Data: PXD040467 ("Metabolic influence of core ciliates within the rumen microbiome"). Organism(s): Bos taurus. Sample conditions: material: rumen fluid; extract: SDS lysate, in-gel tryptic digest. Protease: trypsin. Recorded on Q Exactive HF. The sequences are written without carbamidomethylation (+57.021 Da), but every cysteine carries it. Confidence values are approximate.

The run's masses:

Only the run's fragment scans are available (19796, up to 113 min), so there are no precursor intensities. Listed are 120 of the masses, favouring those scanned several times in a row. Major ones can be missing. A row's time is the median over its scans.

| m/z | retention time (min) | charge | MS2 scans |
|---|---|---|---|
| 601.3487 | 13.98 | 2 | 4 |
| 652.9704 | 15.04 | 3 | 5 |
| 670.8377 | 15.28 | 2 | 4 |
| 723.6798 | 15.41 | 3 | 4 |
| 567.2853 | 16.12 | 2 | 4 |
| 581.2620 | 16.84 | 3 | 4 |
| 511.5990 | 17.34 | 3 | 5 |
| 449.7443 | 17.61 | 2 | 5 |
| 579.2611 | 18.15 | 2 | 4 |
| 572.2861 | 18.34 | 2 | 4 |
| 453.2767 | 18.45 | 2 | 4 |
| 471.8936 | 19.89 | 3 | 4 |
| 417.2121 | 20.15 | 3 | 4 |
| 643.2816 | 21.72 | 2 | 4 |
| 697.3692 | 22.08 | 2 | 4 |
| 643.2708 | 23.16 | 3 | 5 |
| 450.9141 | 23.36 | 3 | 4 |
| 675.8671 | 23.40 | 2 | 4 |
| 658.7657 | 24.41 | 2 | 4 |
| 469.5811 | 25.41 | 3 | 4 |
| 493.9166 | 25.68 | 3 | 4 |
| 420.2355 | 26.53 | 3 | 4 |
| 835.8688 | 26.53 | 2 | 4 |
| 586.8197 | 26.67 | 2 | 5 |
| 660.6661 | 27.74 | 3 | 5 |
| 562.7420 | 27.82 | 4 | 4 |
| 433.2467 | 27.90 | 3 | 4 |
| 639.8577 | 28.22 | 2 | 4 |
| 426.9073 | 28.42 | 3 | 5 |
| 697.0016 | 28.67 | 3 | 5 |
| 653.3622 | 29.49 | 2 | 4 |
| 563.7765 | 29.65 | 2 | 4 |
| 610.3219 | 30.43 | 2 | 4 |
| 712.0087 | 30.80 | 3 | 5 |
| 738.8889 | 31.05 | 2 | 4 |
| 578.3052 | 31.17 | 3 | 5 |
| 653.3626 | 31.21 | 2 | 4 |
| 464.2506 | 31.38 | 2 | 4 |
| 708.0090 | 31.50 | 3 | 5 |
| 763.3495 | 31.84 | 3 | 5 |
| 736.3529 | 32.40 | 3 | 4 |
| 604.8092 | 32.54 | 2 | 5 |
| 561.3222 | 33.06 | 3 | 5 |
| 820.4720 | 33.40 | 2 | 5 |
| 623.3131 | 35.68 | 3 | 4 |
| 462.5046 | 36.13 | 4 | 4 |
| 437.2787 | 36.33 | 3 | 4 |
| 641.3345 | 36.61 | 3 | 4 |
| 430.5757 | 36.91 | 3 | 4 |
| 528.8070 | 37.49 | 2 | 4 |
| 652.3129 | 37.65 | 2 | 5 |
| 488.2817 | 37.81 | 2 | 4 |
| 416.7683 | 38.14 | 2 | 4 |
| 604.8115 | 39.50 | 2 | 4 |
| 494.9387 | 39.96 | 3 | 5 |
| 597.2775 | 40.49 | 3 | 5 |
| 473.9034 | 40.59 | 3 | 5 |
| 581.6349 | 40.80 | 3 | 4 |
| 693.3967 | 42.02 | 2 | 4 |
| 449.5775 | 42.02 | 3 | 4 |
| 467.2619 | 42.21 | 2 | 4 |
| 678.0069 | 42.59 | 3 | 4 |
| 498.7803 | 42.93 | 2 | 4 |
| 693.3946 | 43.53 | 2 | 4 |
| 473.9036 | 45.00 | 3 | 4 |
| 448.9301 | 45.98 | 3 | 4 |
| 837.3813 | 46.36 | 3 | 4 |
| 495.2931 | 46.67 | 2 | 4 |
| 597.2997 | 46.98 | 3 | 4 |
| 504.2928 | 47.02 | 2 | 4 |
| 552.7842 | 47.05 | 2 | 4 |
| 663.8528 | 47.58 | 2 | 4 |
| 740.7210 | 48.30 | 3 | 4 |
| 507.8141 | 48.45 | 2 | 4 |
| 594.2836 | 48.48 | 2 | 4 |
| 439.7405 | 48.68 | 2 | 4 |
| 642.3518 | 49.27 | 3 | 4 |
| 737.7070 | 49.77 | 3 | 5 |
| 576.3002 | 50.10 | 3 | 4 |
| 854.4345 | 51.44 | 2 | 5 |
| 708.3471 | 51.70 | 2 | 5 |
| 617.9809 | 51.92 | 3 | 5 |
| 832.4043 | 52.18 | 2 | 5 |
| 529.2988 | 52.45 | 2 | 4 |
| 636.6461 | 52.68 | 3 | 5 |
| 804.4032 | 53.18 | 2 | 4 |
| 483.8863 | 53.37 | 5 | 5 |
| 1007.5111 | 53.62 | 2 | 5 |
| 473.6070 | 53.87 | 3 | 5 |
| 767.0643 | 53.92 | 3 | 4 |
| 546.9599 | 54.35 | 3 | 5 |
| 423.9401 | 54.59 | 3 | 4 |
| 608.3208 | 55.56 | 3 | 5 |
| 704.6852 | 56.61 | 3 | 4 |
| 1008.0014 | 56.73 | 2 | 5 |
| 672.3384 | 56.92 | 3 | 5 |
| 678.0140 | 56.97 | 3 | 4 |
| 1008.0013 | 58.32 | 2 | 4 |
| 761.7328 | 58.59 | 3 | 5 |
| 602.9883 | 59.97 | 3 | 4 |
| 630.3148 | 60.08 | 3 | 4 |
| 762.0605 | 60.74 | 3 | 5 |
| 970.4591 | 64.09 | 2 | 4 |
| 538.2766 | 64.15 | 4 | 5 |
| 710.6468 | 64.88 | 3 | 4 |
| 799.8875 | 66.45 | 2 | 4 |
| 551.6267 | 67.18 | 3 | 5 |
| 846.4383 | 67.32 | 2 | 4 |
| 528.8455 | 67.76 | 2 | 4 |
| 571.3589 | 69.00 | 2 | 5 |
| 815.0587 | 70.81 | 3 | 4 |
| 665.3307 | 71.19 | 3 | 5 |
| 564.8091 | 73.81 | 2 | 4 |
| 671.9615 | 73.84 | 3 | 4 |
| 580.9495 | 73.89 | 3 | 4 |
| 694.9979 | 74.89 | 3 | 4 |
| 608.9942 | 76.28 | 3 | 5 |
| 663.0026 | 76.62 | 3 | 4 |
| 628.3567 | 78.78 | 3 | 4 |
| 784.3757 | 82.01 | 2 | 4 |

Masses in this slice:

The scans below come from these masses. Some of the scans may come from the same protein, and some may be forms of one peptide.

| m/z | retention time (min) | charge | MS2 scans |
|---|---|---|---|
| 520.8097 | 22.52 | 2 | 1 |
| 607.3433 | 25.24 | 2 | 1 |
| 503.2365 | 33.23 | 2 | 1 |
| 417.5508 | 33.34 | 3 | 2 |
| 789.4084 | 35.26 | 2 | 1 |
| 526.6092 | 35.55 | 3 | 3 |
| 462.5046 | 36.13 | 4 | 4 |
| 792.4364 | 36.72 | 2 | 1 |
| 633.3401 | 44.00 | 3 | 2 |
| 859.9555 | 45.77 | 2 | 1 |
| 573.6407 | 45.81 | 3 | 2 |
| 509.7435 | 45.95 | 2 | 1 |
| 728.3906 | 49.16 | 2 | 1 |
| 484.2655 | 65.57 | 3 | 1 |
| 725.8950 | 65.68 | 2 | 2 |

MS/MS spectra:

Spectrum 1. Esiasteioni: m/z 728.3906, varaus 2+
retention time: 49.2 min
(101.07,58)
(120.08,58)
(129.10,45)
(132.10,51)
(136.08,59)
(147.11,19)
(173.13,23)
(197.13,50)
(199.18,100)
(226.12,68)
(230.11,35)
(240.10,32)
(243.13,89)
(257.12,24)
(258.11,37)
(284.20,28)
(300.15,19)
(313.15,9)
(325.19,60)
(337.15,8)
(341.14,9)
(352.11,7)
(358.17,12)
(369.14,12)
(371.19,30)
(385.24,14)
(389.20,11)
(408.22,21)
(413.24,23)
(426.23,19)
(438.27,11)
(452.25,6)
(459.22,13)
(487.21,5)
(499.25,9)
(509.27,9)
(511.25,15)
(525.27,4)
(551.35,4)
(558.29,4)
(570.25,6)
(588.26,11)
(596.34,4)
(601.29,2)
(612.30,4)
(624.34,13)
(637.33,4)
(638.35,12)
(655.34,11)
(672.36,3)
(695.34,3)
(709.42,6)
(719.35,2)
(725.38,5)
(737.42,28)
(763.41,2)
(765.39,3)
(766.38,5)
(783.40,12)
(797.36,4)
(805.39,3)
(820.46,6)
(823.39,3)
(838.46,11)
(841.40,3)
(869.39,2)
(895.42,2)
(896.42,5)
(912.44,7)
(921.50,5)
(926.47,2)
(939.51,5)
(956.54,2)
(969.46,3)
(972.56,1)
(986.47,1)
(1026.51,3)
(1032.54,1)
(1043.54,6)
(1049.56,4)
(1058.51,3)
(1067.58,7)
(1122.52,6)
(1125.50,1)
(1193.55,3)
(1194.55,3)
Ions assigned:
132.10 y1 +I
389.20 y3 +QE
719.35 y6 +TTQ
1043.54 y9 +PQV
284.20 b3 +LIG
413.24 b4 +E
638.35 b6 +PQ
737.42 b7 +V
838.46 b8 +T
939.51 b9 +T
1067.58 b10 +Q
243.13 y2-H2O
371.19 y3-H2O
499.25 y4-H2O
601.29 y5-NH3
1026.51 y9-NH3
820.46 b8-H2O
921.50 b9-H2O
1049.56 b10-H2O
199.18 a2
385.24 a4
709.42 a7
300.15 internal IGE
325.19 internal PQV
358.17 internal TQQ
426.23 internal PQVT
459.22 internal TTQQ
487.21 internal TQQE
655.34 internal PQVTTQ
101.07 Q immonium
Shortlist:
#1 LIGEPQVTTQQEI 99%

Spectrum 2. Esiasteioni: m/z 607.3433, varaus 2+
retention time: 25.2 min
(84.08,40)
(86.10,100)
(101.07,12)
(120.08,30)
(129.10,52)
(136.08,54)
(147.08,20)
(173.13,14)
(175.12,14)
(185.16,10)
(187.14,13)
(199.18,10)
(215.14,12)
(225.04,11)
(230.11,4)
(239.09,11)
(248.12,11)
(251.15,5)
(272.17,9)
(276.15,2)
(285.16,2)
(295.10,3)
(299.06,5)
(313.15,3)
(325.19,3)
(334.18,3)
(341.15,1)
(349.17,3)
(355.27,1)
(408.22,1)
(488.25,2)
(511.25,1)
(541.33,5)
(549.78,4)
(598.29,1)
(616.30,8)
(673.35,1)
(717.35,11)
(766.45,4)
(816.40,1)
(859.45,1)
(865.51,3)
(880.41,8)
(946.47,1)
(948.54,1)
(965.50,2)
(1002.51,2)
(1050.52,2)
Ions assigned:
147.08 y1 +Q
248.12 y2 +T
349.17 y3 +T
673.35 y6 +PQV
355.27 b3 +KLI
541.33 b5 +GE
766.45 b7 +PQ
865.51 b8 +V
230.11 y2-H2O
948.54 b9-H2O
325.19 internal PQV
84.08 K-NH3 immonium
86.10 L/I immonium
101.07 Q immonium
Shortlist:
#1 KLIGEPQVTTQ 90%

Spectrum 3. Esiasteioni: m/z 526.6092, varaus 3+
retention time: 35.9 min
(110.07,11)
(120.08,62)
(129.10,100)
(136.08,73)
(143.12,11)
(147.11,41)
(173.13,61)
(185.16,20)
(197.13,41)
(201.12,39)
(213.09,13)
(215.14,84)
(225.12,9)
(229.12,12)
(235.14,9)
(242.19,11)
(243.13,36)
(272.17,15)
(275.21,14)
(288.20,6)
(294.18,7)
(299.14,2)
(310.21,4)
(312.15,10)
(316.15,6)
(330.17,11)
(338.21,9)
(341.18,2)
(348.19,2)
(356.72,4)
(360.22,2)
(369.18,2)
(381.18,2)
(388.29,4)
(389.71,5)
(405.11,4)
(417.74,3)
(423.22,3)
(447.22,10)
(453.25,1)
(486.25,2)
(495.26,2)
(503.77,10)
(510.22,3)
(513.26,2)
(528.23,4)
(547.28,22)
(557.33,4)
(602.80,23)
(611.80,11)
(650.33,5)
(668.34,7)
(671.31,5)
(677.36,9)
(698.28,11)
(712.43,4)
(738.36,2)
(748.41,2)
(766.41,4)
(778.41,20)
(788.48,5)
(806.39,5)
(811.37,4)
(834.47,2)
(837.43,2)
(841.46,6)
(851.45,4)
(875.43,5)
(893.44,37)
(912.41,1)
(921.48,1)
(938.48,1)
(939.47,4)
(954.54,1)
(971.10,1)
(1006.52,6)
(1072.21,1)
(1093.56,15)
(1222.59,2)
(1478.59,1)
Ions assigned:
147.11 y1 +K
275.21 y2 +K
388.29 y3 +I
677.36 y5 +EC
778.41 y6 +T
389.71 y6^2
893.44 y7 +D
447.22 y7^2
1006.52 y8 +L
503.77 y8^2
1093.56 y9 +S
547.28 y9^2
1222.59 y10 +E
611.80 y10^2
668.34 y11^2 +L
243.13 b2 +EL
129.10 y1-H2O
875.43 y7-H2O
602.80 y10-H2O^2
225.12 b2-H2O
338.21 b3-H2O
215.14 a2
312.15 internal LES-H2O
316.15 internal SLD
330.17 internal LES
Shortlist:
#1 ELLESLDTECIKK 99%

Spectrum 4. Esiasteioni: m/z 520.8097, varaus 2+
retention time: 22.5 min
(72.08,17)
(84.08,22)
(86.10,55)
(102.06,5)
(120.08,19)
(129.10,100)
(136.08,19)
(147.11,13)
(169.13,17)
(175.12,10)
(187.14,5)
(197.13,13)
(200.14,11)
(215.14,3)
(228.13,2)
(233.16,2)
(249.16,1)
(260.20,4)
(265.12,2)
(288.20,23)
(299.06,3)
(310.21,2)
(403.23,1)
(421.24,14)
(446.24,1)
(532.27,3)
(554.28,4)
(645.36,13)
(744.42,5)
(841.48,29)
Ions assigned:
175.12 y1 +R
288.20 y2 +L
403.23 y3 +D
532.27 y4 +E
645.36 y5 +L
744.42 y6 +V
841.48 y7 +P
421.24 y7^2
200.14 b2 +AK
169.13 internal PV-CO
197.13 internal PV
310.21 internal PVL
554.28 internal PVLED
72.08 V immonium
84.08 K-NH3 immonium
86.10 L/I immonium
102.06 E immonium
Shortlist:
#1 AKPVLEDLR 98%

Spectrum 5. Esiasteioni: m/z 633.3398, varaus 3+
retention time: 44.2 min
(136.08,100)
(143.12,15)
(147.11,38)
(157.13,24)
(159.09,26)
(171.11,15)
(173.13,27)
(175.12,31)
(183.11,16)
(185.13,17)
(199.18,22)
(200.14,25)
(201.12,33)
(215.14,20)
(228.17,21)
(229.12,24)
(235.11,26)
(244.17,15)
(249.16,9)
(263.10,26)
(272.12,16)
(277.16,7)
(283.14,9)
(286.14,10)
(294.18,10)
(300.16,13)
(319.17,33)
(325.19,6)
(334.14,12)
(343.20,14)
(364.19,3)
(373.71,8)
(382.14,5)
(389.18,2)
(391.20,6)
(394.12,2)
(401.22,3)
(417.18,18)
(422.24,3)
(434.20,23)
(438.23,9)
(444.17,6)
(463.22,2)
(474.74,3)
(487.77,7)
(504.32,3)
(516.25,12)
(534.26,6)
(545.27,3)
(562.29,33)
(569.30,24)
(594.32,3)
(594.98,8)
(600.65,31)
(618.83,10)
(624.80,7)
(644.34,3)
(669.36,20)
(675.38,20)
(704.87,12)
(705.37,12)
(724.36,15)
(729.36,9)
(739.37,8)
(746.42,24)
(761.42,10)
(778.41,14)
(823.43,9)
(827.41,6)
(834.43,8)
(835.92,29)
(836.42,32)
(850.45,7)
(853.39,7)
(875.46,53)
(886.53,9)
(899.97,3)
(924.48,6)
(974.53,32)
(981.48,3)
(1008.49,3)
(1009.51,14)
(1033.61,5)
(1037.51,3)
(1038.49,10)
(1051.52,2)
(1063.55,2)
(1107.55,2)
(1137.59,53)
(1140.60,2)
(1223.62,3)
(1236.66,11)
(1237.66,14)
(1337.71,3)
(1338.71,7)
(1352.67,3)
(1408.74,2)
Ions assigned:
175.12 y1 +R
319.17 y3 +SG
434.20 y4 +D
562.29 y5 +K
675.38 y6 +I
746.42 y7 +A
373.71 y7^2
875.46 y8 +E
438.23 y8^2
974.53 y9 +V
487.77 y9^2
1137.59 y10 +Y
569.30 y10^2
1236.66 y11 +V
618.83 y11^2
1337.71 y12 +T
669.36 y12^2
1408.74 y13 +A
704.87 y13^2
778.41 y14^2 +F
835.92 y15^2 +D
899.97 y16^2 +K
228.17 b2 +VK
343.20 b3 +D
761.42 b7
924.48 b8 +Y
1223.62 b11 +VEA
417.18 y4-NH3
545.27 y5-NH3
827.41 y15-NH3^2
325.19 b3-H2O
644.34 b6-H2O
157.13 internal AI-CO
173.13 internal TV-CO
183.11 internal TV-H2O
185.13 internal AI
201.12 internal TV
229.12 internal VE
235.11 internal DF-CO
263.10 internal DF
300.16 internal VEA
334.14 internal DFA
364.19 internal TVY
391.20 internal KDF
463.22 internal YVEA
136.08 Y immonium
705.37 y13^2 13C
836.42 y15^2 13C
1237.66 y11 13C
Shortlist:
#1 VKDFATVYVEAIKDSGR 99%

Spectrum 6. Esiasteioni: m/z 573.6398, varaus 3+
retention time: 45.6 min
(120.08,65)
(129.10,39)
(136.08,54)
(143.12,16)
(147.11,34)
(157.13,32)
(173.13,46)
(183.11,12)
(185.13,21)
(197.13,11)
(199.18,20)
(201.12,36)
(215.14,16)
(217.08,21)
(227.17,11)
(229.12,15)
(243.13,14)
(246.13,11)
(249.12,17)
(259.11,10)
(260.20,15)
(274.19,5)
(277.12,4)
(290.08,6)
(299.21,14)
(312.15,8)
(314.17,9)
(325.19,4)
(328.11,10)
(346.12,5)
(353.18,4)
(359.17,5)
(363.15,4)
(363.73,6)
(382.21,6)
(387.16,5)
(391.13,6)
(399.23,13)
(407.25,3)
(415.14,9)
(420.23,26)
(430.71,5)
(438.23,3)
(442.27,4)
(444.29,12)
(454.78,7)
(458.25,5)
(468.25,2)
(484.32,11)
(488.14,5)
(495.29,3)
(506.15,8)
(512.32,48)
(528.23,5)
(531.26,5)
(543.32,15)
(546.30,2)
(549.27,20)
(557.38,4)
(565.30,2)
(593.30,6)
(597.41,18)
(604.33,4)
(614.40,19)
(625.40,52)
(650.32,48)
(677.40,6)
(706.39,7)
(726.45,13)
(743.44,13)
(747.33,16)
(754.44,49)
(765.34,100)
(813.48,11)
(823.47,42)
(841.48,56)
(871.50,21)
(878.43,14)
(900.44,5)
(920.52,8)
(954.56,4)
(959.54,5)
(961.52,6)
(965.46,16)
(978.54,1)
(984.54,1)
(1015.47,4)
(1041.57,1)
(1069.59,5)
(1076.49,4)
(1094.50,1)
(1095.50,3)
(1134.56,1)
Ions assigned:
147.11 y1 +K
260.20 y2 +I
420.23 y3 +C
549.27 y4 +E
650.32 y5 +T
765.34 y6 +D
878.43 y7 +L
965.46 y8 +S
1094.50 y9 +E
399.23 b3 +IRE
512.32 b4 +L
625.40 b5 +L
754.44 b6 +E
841.48 b7 +S
954.56 b8 +L
1069.59 b9 +D
129.10 y1-H2O
531.26 y4-H2O
747.33 y6-H2O
430.71 y7-H2O^2
1076.49 y9-H2O
382.21 b3-NH3
495.29 b4-NH3
823.47 b7-H2O
484.32 a4
597.41 a5
726.45 a6
813.48 a7
173.13 internal SL-CO
183.11 internal SL-H2O
199.18 internal LL-CO
201.12 internal SL
215.14 internal EL-CO
217.08 internal ES
227.17 internal LL
229.12 internal LD
243.13 internal EL
290.08 internal EC
328.11 internal DTE-H2O
346.12 internal DTE
391.13 internal TEC
506.15 internal DTEC
Shortlist:
#1 IRELLESLDTECIK 99%

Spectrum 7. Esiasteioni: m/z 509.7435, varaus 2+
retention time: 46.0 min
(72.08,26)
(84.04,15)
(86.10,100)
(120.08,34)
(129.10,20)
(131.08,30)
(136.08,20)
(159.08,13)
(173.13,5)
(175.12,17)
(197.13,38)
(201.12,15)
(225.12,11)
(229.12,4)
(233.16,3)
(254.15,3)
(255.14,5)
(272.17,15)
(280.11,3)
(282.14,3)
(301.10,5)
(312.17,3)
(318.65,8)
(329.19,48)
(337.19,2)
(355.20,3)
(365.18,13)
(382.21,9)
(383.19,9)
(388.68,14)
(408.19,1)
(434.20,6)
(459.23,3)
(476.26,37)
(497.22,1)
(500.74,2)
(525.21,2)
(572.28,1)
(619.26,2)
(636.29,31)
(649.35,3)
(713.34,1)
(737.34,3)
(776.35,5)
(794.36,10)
Ions assigned:
175.12 y1 +R
272.17 y2 +P
329.19 y3 +G
476.26 y4 +F
636.29 y5 +C
318.65 y5^2
737.34 y6 +T
794.36 y7 +G
225.12 b2 +(-17.03)-QI
282.14 b3 +G
383.19 b4 +T
255.14 y2-NH3
312.17 y3-NH3
459.23 y4-NH3
619.26 y5-NH3
776.35 y7-H2O
388.68 y7-H2O^2
365.18 b4-H2O
525.21 b5-H2O
84.04 a1
197.13 a2
254.15 a3
355.20 a4
500.74 p-H2O^2
131.08 internal GT-CO
159.08 internal GT
86.10 L/I immonium
120.08 F immonium
Shortlist:
#1 (-17.03)-QIGTCFGPR 99%

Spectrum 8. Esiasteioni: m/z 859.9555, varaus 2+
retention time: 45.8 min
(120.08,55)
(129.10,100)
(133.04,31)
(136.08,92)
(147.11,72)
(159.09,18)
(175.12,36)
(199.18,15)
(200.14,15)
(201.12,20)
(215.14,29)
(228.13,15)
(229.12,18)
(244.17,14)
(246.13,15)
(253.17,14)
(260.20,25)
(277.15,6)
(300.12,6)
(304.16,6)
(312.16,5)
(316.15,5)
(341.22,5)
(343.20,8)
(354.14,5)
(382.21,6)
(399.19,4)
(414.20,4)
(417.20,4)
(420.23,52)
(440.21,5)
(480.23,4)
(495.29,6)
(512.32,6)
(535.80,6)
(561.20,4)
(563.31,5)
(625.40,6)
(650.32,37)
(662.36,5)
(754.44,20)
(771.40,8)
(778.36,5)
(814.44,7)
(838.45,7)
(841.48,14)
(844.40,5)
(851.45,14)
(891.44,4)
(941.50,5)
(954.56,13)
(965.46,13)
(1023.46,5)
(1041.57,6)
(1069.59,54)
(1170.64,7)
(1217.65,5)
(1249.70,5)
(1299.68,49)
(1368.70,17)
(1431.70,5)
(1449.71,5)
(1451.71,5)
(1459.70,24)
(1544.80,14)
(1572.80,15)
The same neutral mass as scan 6, in a different charge state and at about the same time. The peaks in common include that scan's b7, b8, b9, y1, y2, y3, y5 and y8.
Ions assigned:
147.11 y1 +K
260.20 y2 +I
420.23 y3 +C
650.32 y5 +TE
965.46 y8 +SLD
1449.71 y12
512.32 b4
625.40 b5 +L
754.44 b6 +E
841.48 b7 +S
954.56 b8 +L
1069.59 b9 +D
1170.64 b10 +T
1299.68 b11 +E
1459.70 b12 +C
1572.80 b13 +I
129.10 y1-H2O
1431.70 y12-H2O
253.17 b2-NH3
382.21 b3-NH3
495.29 b4-NH3
1544.80 a13
851.45 p-NH3^2
201.12 internal SL
229.12 internal LD
316.15 internal SLD
417.20 internal SLDT
133.04 C(cam) immonium
Shortlist:
#1 IRELLESLDTECIK 99%

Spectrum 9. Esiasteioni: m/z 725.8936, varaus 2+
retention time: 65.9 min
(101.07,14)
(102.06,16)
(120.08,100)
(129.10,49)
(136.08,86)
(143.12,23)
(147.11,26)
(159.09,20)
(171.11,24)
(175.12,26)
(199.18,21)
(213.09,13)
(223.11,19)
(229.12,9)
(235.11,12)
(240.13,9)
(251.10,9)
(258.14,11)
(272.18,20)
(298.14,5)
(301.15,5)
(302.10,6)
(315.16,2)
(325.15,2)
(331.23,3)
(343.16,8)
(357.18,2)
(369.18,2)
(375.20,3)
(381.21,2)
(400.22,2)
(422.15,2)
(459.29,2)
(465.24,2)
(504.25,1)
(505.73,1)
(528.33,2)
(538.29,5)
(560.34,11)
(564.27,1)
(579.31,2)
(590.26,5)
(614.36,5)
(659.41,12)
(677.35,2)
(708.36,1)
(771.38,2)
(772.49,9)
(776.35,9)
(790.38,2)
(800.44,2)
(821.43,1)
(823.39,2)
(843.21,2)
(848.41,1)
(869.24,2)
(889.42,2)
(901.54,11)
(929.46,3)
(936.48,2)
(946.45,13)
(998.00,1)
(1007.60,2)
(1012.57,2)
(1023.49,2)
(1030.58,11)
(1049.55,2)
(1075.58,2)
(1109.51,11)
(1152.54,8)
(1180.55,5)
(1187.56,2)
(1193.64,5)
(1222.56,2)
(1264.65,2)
Ions assigned:
147.11 y1 +K
331.23 y3 +AL
459.29 y4 +Q
560.34 y5 +T
659.41 y6 +V
772.49 y7 +I
901.54 y8 +E
1030.58 y9 +E
1193.64 y10 +Y
171.11 b2 +GL
258.14 b3 +S
129.10 y1-H2O
1012.57 y9-H2O
240.13 b3-H2O
143.12 a2
301.15 internal TQA
422.15 internal YEE
101.07 Q immonium
102.06 E immonium
136.08 Y immonium
Shortlist:
#1 GLSYEEIVTQALK 99%

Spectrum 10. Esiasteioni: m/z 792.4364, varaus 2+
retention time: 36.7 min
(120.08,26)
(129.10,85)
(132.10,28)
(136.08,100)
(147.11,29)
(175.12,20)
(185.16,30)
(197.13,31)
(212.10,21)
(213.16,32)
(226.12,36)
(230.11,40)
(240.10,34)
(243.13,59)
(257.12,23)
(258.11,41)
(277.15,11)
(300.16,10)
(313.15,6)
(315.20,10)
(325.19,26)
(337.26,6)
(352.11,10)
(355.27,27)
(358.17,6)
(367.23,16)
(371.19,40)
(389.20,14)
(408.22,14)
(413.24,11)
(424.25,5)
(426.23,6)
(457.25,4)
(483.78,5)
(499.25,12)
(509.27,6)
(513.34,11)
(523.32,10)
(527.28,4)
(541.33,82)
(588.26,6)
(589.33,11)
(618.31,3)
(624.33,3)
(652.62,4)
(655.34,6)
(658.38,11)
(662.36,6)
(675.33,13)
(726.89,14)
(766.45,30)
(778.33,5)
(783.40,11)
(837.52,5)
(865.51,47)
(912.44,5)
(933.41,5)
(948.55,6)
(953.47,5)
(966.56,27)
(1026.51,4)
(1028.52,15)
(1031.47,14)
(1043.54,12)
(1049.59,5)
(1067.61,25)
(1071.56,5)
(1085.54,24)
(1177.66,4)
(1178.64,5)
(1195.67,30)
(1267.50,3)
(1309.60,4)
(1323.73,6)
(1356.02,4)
Relative to scan 1, this peptide measures about 128.09 Da heavier. Recurring here: that scan's y1, y3 and y9. Moved by the same mass: scan 1's b4 to 541.33 (b5 here), b6 to 766.45 (b7 here), b7 to 865.51 (b8 here), b8 to 966.56 (b9 here), b9 to 1067.61 (b10 here).
Ions assigned:
132.10 y1 +I
389.20 y3 +QE
618.31 y5 +TQ
1043.54 y9
355.27 b3 +KLI
541.33 b5 +GE
766.45 b7 +PQ
865.51 b8 +V
966.56 b9 +T
483.78 b9^2
1067.61 b10 +T
1195.67 b11 +Q
1323.73 b12 +Q
662.36 b12^2
726.89 b13^2 +E
243.13 y2-H2O
371.19 y3-H2O
499.25 y4-H2O
1026.51 y9-NH3
337.26 b3-H2O
523.32 b5-H2O
424.25 b8-H2O^2
948.55 b9-H2O
1049.59 b10-H2O
1177.66 b11-H2O
1178.64 b11-NH3
589.33 b11-H2O^2
513.34 a5
837.52 a8
300.16 internal IGE
325.19 internal PQV
358.17 internal TQQ
413.24 internal LIGE
426.23 internal PQVT
527.28 internal PQVTT
655.34 internal PQVTTQ
Shortlist:
#1 KLIGEPQVTTQQEI 99%

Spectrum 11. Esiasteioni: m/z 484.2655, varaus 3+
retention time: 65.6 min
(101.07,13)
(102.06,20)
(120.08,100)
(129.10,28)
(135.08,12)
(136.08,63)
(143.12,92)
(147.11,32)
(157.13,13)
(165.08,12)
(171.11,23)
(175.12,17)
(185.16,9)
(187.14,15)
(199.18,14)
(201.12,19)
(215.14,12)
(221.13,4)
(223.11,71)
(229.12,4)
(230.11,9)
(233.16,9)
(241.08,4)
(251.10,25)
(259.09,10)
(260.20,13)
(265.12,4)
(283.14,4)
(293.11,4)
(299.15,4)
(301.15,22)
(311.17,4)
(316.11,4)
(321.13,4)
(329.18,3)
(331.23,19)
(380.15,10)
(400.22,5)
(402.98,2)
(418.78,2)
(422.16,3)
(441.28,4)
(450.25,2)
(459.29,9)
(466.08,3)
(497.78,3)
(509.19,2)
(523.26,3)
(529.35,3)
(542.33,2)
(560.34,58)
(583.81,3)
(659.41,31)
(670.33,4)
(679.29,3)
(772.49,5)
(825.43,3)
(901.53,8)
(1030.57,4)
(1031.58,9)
Same neutral mass as scan 9, in a different charge state and at about the same time. The peaks in common include scan 9's y1, y3, y4, y5, y6, y7, y8 and y9.
Ions assigned:
147.11 y1 +K
260.20 y2 +L
331.23 y3 +A
459.29 y4 +Q
560.34 y5 +T
659.41 y6 +V
772.49 y7 +I
901.53 y8 +E
1030.57 y9 +E
171.11 b2 +GL
679.29 b6
129.10 y1-H2O
441.28 y4-H2O
542.33 y5-H2O
143.12 a2
201.12 internal LS
223.11 internal SY-CO
230.11 internal TQ
241.08 internal EE-H2O
251.10 internal SY
259.09 internal EE
265.12 internal YE-CO
283.14 internal TQA-H2O
293.11 internal YE
301.15 internal TQA
311.17 internal VTQ-H2O
329.18 internal VTQ
380.15 internal SYE
400.22 internal VTQA
422.16 internal YEE
509.19 internal SYEE
101.07 Q immonium
102.06 E immonium
136.08 Y immonium
Shortlist:
#1 GLSYEEIVTQALK 99%

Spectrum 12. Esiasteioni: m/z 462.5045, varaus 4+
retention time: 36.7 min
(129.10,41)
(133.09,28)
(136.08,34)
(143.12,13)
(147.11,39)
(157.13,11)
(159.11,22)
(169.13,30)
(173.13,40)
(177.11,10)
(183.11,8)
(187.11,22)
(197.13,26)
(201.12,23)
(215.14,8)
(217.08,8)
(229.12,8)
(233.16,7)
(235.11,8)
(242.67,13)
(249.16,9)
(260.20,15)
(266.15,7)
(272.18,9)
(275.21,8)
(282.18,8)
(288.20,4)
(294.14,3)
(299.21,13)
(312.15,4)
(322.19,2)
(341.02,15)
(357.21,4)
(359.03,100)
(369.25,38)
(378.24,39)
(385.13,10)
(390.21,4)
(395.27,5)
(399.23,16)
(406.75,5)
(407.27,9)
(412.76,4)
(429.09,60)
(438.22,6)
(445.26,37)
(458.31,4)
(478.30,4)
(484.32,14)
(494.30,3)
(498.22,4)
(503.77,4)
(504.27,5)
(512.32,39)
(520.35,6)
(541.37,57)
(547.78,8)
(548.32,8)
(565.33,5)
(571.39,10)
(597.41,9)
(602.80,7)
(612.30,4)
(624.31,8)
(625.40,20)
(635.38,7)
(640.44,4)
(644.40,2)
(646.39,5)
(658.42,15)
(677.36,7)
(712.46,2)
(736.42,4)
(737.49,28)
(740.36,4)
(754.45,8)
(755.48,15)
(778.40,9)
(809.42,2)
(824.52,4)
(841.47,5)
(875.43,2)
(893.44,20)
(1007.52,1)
Compared with scan 6, this peptide measures about 128.09 Da heavier. Shared peaks include scan 6's b3, b4, b5, b6, b7 and y1. Moved by the same mass: scan 6's y3 to 548.32 (y4 here), y4 to 677.36 (y5 here), y5 to 778.40 (y6 here), y6 to 893.44 (y7 here).
Ions assigned:
147.11 y1 +K
275.21 y2 +K
548.32 y4 +CI
677.36 y5 +E
778.40 y6 +T
893.44 y7 +D
503.77 y8^2 +L
399.23 b3 +IRE
512.32 b4 +L
625.40 b5 +L
754.45 b6 +E
841.47 b7 +S
129.10 y1-H2O
266.15 y4-NH3^2
875.43 y7-H2O
438.22 y7-H2O^2
602.80 y10-H2O^2
484.32 a4
597.41 a5
504.27 y8^2 13C
Shortlist:
#1 IRELLESLDTECIKK 99%

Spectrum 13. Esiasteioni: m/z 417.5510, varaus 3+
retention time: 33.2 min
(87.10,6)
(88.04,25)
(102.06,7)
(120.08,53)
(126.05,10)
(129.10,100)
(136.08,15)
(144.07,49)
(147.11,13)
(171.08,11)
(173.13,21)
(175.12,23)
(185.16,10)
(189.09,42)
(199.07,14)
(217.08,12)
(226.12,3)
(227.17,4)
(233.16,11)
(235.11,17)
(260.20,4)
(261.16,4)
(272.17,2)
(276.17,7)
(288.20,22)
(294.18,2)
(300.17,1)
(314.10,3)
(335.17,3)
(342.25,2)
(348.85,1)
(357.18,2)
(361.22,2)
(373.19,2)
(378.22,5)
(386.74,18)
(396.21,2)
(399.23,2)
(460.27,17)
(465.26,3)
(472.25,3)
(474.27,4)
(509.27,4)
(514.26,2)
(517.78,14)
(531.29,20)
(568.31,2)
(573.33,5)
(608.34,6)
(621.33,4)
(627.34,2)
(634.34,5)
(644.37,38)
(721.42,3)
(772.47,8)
Ions assigned:
175.12 y1 +R
288.20 y2 +L
531.29 y4 +NE
644.37 y5 +L
772.47 y6 +K
386.74 y6^2
460.27 y7^2 +F
517.78 y8^2 +D
568.31 y9^2 +T
217.08 b2 +DT
399.23 y3-H2O
514.26 y4-NH3
627.34 y5-NH3
378.22 y6-NH3^2
509.27 y8-NH3^2
199.07 b2-H2O
314.10 b3-H2O
88.04 a1
189.09 a2
276.17 internal FK
357.18 internal LNE
102.06 E immonium
120.08 F immonium
Shortlist:
#1 DTDFKLNELR 99%

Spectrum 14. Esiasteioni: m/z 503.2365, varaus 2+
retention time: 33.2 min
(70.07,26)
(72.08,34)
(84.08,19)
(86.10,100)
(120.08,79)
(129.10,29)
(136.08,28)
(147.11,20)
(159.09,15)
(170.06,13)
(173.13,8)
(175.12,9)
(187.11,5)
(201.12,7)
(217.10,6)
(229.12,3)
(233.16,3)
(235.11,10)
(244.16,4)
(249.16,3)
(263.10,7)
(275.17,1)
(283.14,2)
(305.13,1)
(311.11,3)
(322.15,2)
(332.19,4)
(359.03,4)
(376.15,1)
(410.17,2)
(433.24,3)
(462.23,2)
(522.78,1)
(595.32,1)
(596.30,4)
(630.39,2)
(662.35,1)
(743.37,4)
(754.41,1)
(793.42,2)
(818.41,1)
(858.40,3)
Ions assigned:
147.11 y1 +K
275.17 y2 +Q
332.19 y3 +G
433.24 y4 +T
596.30 y5 +Y
743.37 y6 +F
858.40 y7 +D
263.10 b2 +FD
410.17 b3 +F
129.10 y1-H2O
235.11 a2
84.08 K-NH3 immonium
120.08 F immonium
136.08 Y immonium
Shortlist:
#1 FDFYTGQK 99%

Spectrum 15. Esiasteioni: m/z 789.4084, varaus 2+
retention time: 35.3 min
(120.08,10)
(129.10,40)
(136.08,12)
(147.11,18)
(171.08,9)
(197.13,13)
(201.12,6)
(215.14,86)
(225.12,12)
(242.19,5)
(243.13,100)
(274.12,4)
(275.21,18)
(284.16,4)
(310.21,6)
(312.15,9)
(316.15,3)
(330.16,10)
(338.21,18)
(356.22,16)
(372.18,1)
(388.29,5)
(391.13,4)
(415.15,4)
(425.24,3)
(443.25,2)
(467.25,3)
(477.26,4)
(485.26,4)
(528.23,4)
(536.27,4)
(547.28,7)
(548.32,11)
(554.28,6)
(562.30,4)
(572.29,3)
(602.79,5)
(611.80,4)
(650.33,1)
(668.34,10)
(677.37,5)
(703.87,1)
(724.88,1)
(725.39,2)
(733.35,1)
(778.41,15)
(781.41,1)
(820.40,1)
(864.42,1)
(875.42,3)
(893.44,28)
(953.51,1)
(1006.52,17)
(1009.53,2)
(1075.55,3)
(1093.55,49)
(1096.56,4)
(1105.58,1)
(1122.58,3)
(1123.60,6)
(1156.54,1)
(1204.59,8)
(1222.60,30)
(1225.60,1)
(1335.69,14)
Same neutral mass as scan 3, at another charge. Recurring here: scan 3's y6, y7, y8, y9, y9^2, y10, y10^2 and y11^2.
Ions assigned:
147.11 y1 +K
275.21 y2 +K
388.29 y3 +I
548.32 y4 +C
677.37 y5 +E
778.41 y6 +T
893.44 y7 +D
1006.52 y8 +L
1093.55 y9 +S
547.28 y9^2
1222.60 y10 +E
611.80 y10^2
1335.69 y11 +L
668.34 y11^2
724.88 y12^2 +L
243.13 b2 +EL
356.22 b3 +L
485.26 b4 +E
572.29 b5 +S
129.10 y1-H2O
875.42 y7-H2O
1075.55 y9-H2O
1204.59 y10-H2O
602.79 y10-H2O^2
225.12 b2-H2O
338.21 b3-H2O
467.25 b4-H2O
554.28 b5-H2O
215.14 a2
201.12 internal SL
242.19 internal IK
274.12 internal CI
312.15 internal LES-H2O
316.15 internal SLD
330.16 internal LES
391.13 internal TEC
443.25 internal LLES
725.39 y12^2 13C
Shortlist:
#1 ELLESLDTECIKK 99%

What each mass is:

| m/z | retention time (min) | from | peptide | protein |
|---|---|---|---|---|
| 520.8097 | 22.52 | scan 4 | AKPVLEDLR | APOA1 |
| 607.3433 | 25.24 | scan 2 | KLIGEPQVTTQ | SPLUNC2A |
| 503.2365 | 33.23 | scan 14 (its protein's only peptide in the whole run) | FDFYTGQK | Peptidase S1 domain-containing protein (E1BAD2) (rests on one peptide) |
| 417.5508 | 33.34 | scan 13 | DTDFKLNELR | TF |
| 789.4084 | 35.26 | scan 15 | ELLESLDTECIKK | SPLUNC2A |
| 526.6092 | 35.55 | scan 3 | ELLESLDTECIKK | SPLUNC2A |
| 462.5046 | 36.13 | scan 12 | IRELLESLDTECIKK | SPLUNC2A |
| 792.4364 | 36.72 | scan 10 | KLIGEPQVTTQQEI | SPLUNC2A |
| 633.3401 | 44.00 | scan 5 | VKDFATVYVEAIKDSGR | APOA1 |
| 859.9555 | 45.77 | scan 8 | IRELLESLDTECIK | SPLUNC2A |
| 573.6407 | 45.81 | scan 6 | IRELLESLDTECIK | SPLUNC2A |
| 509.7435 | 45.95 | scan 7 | (-17.03)-QIGTCFGPR | DEFB2 (or a close relative) |
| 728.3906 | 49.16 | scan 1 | LIGEPQVTTQQEI | SPLUNC2A |
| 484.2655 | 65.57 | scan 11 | GLSYEEIVTQALK | LOC788112 protein (A5PJH7) |
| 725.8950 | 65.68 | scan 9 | GLSYEEIVTQALK | LOC788112 protein (A5PJH7) |

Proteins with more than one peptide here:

- Scans 1, 2, 3, 6, 8, 10, 12 and 15: 6 peptides of Short palate, lung and nasal epithelium carcinoma-associated protein 2A (SPLUNC2A, P79124). These scans cover residues 212-239 of its 239 residues.
- Scans 4 and 5: 2 peptides of Apolipoprotein A-I (APOA1, P15497). These scans cover residues 34-50 and 229-237 of its 265 residues.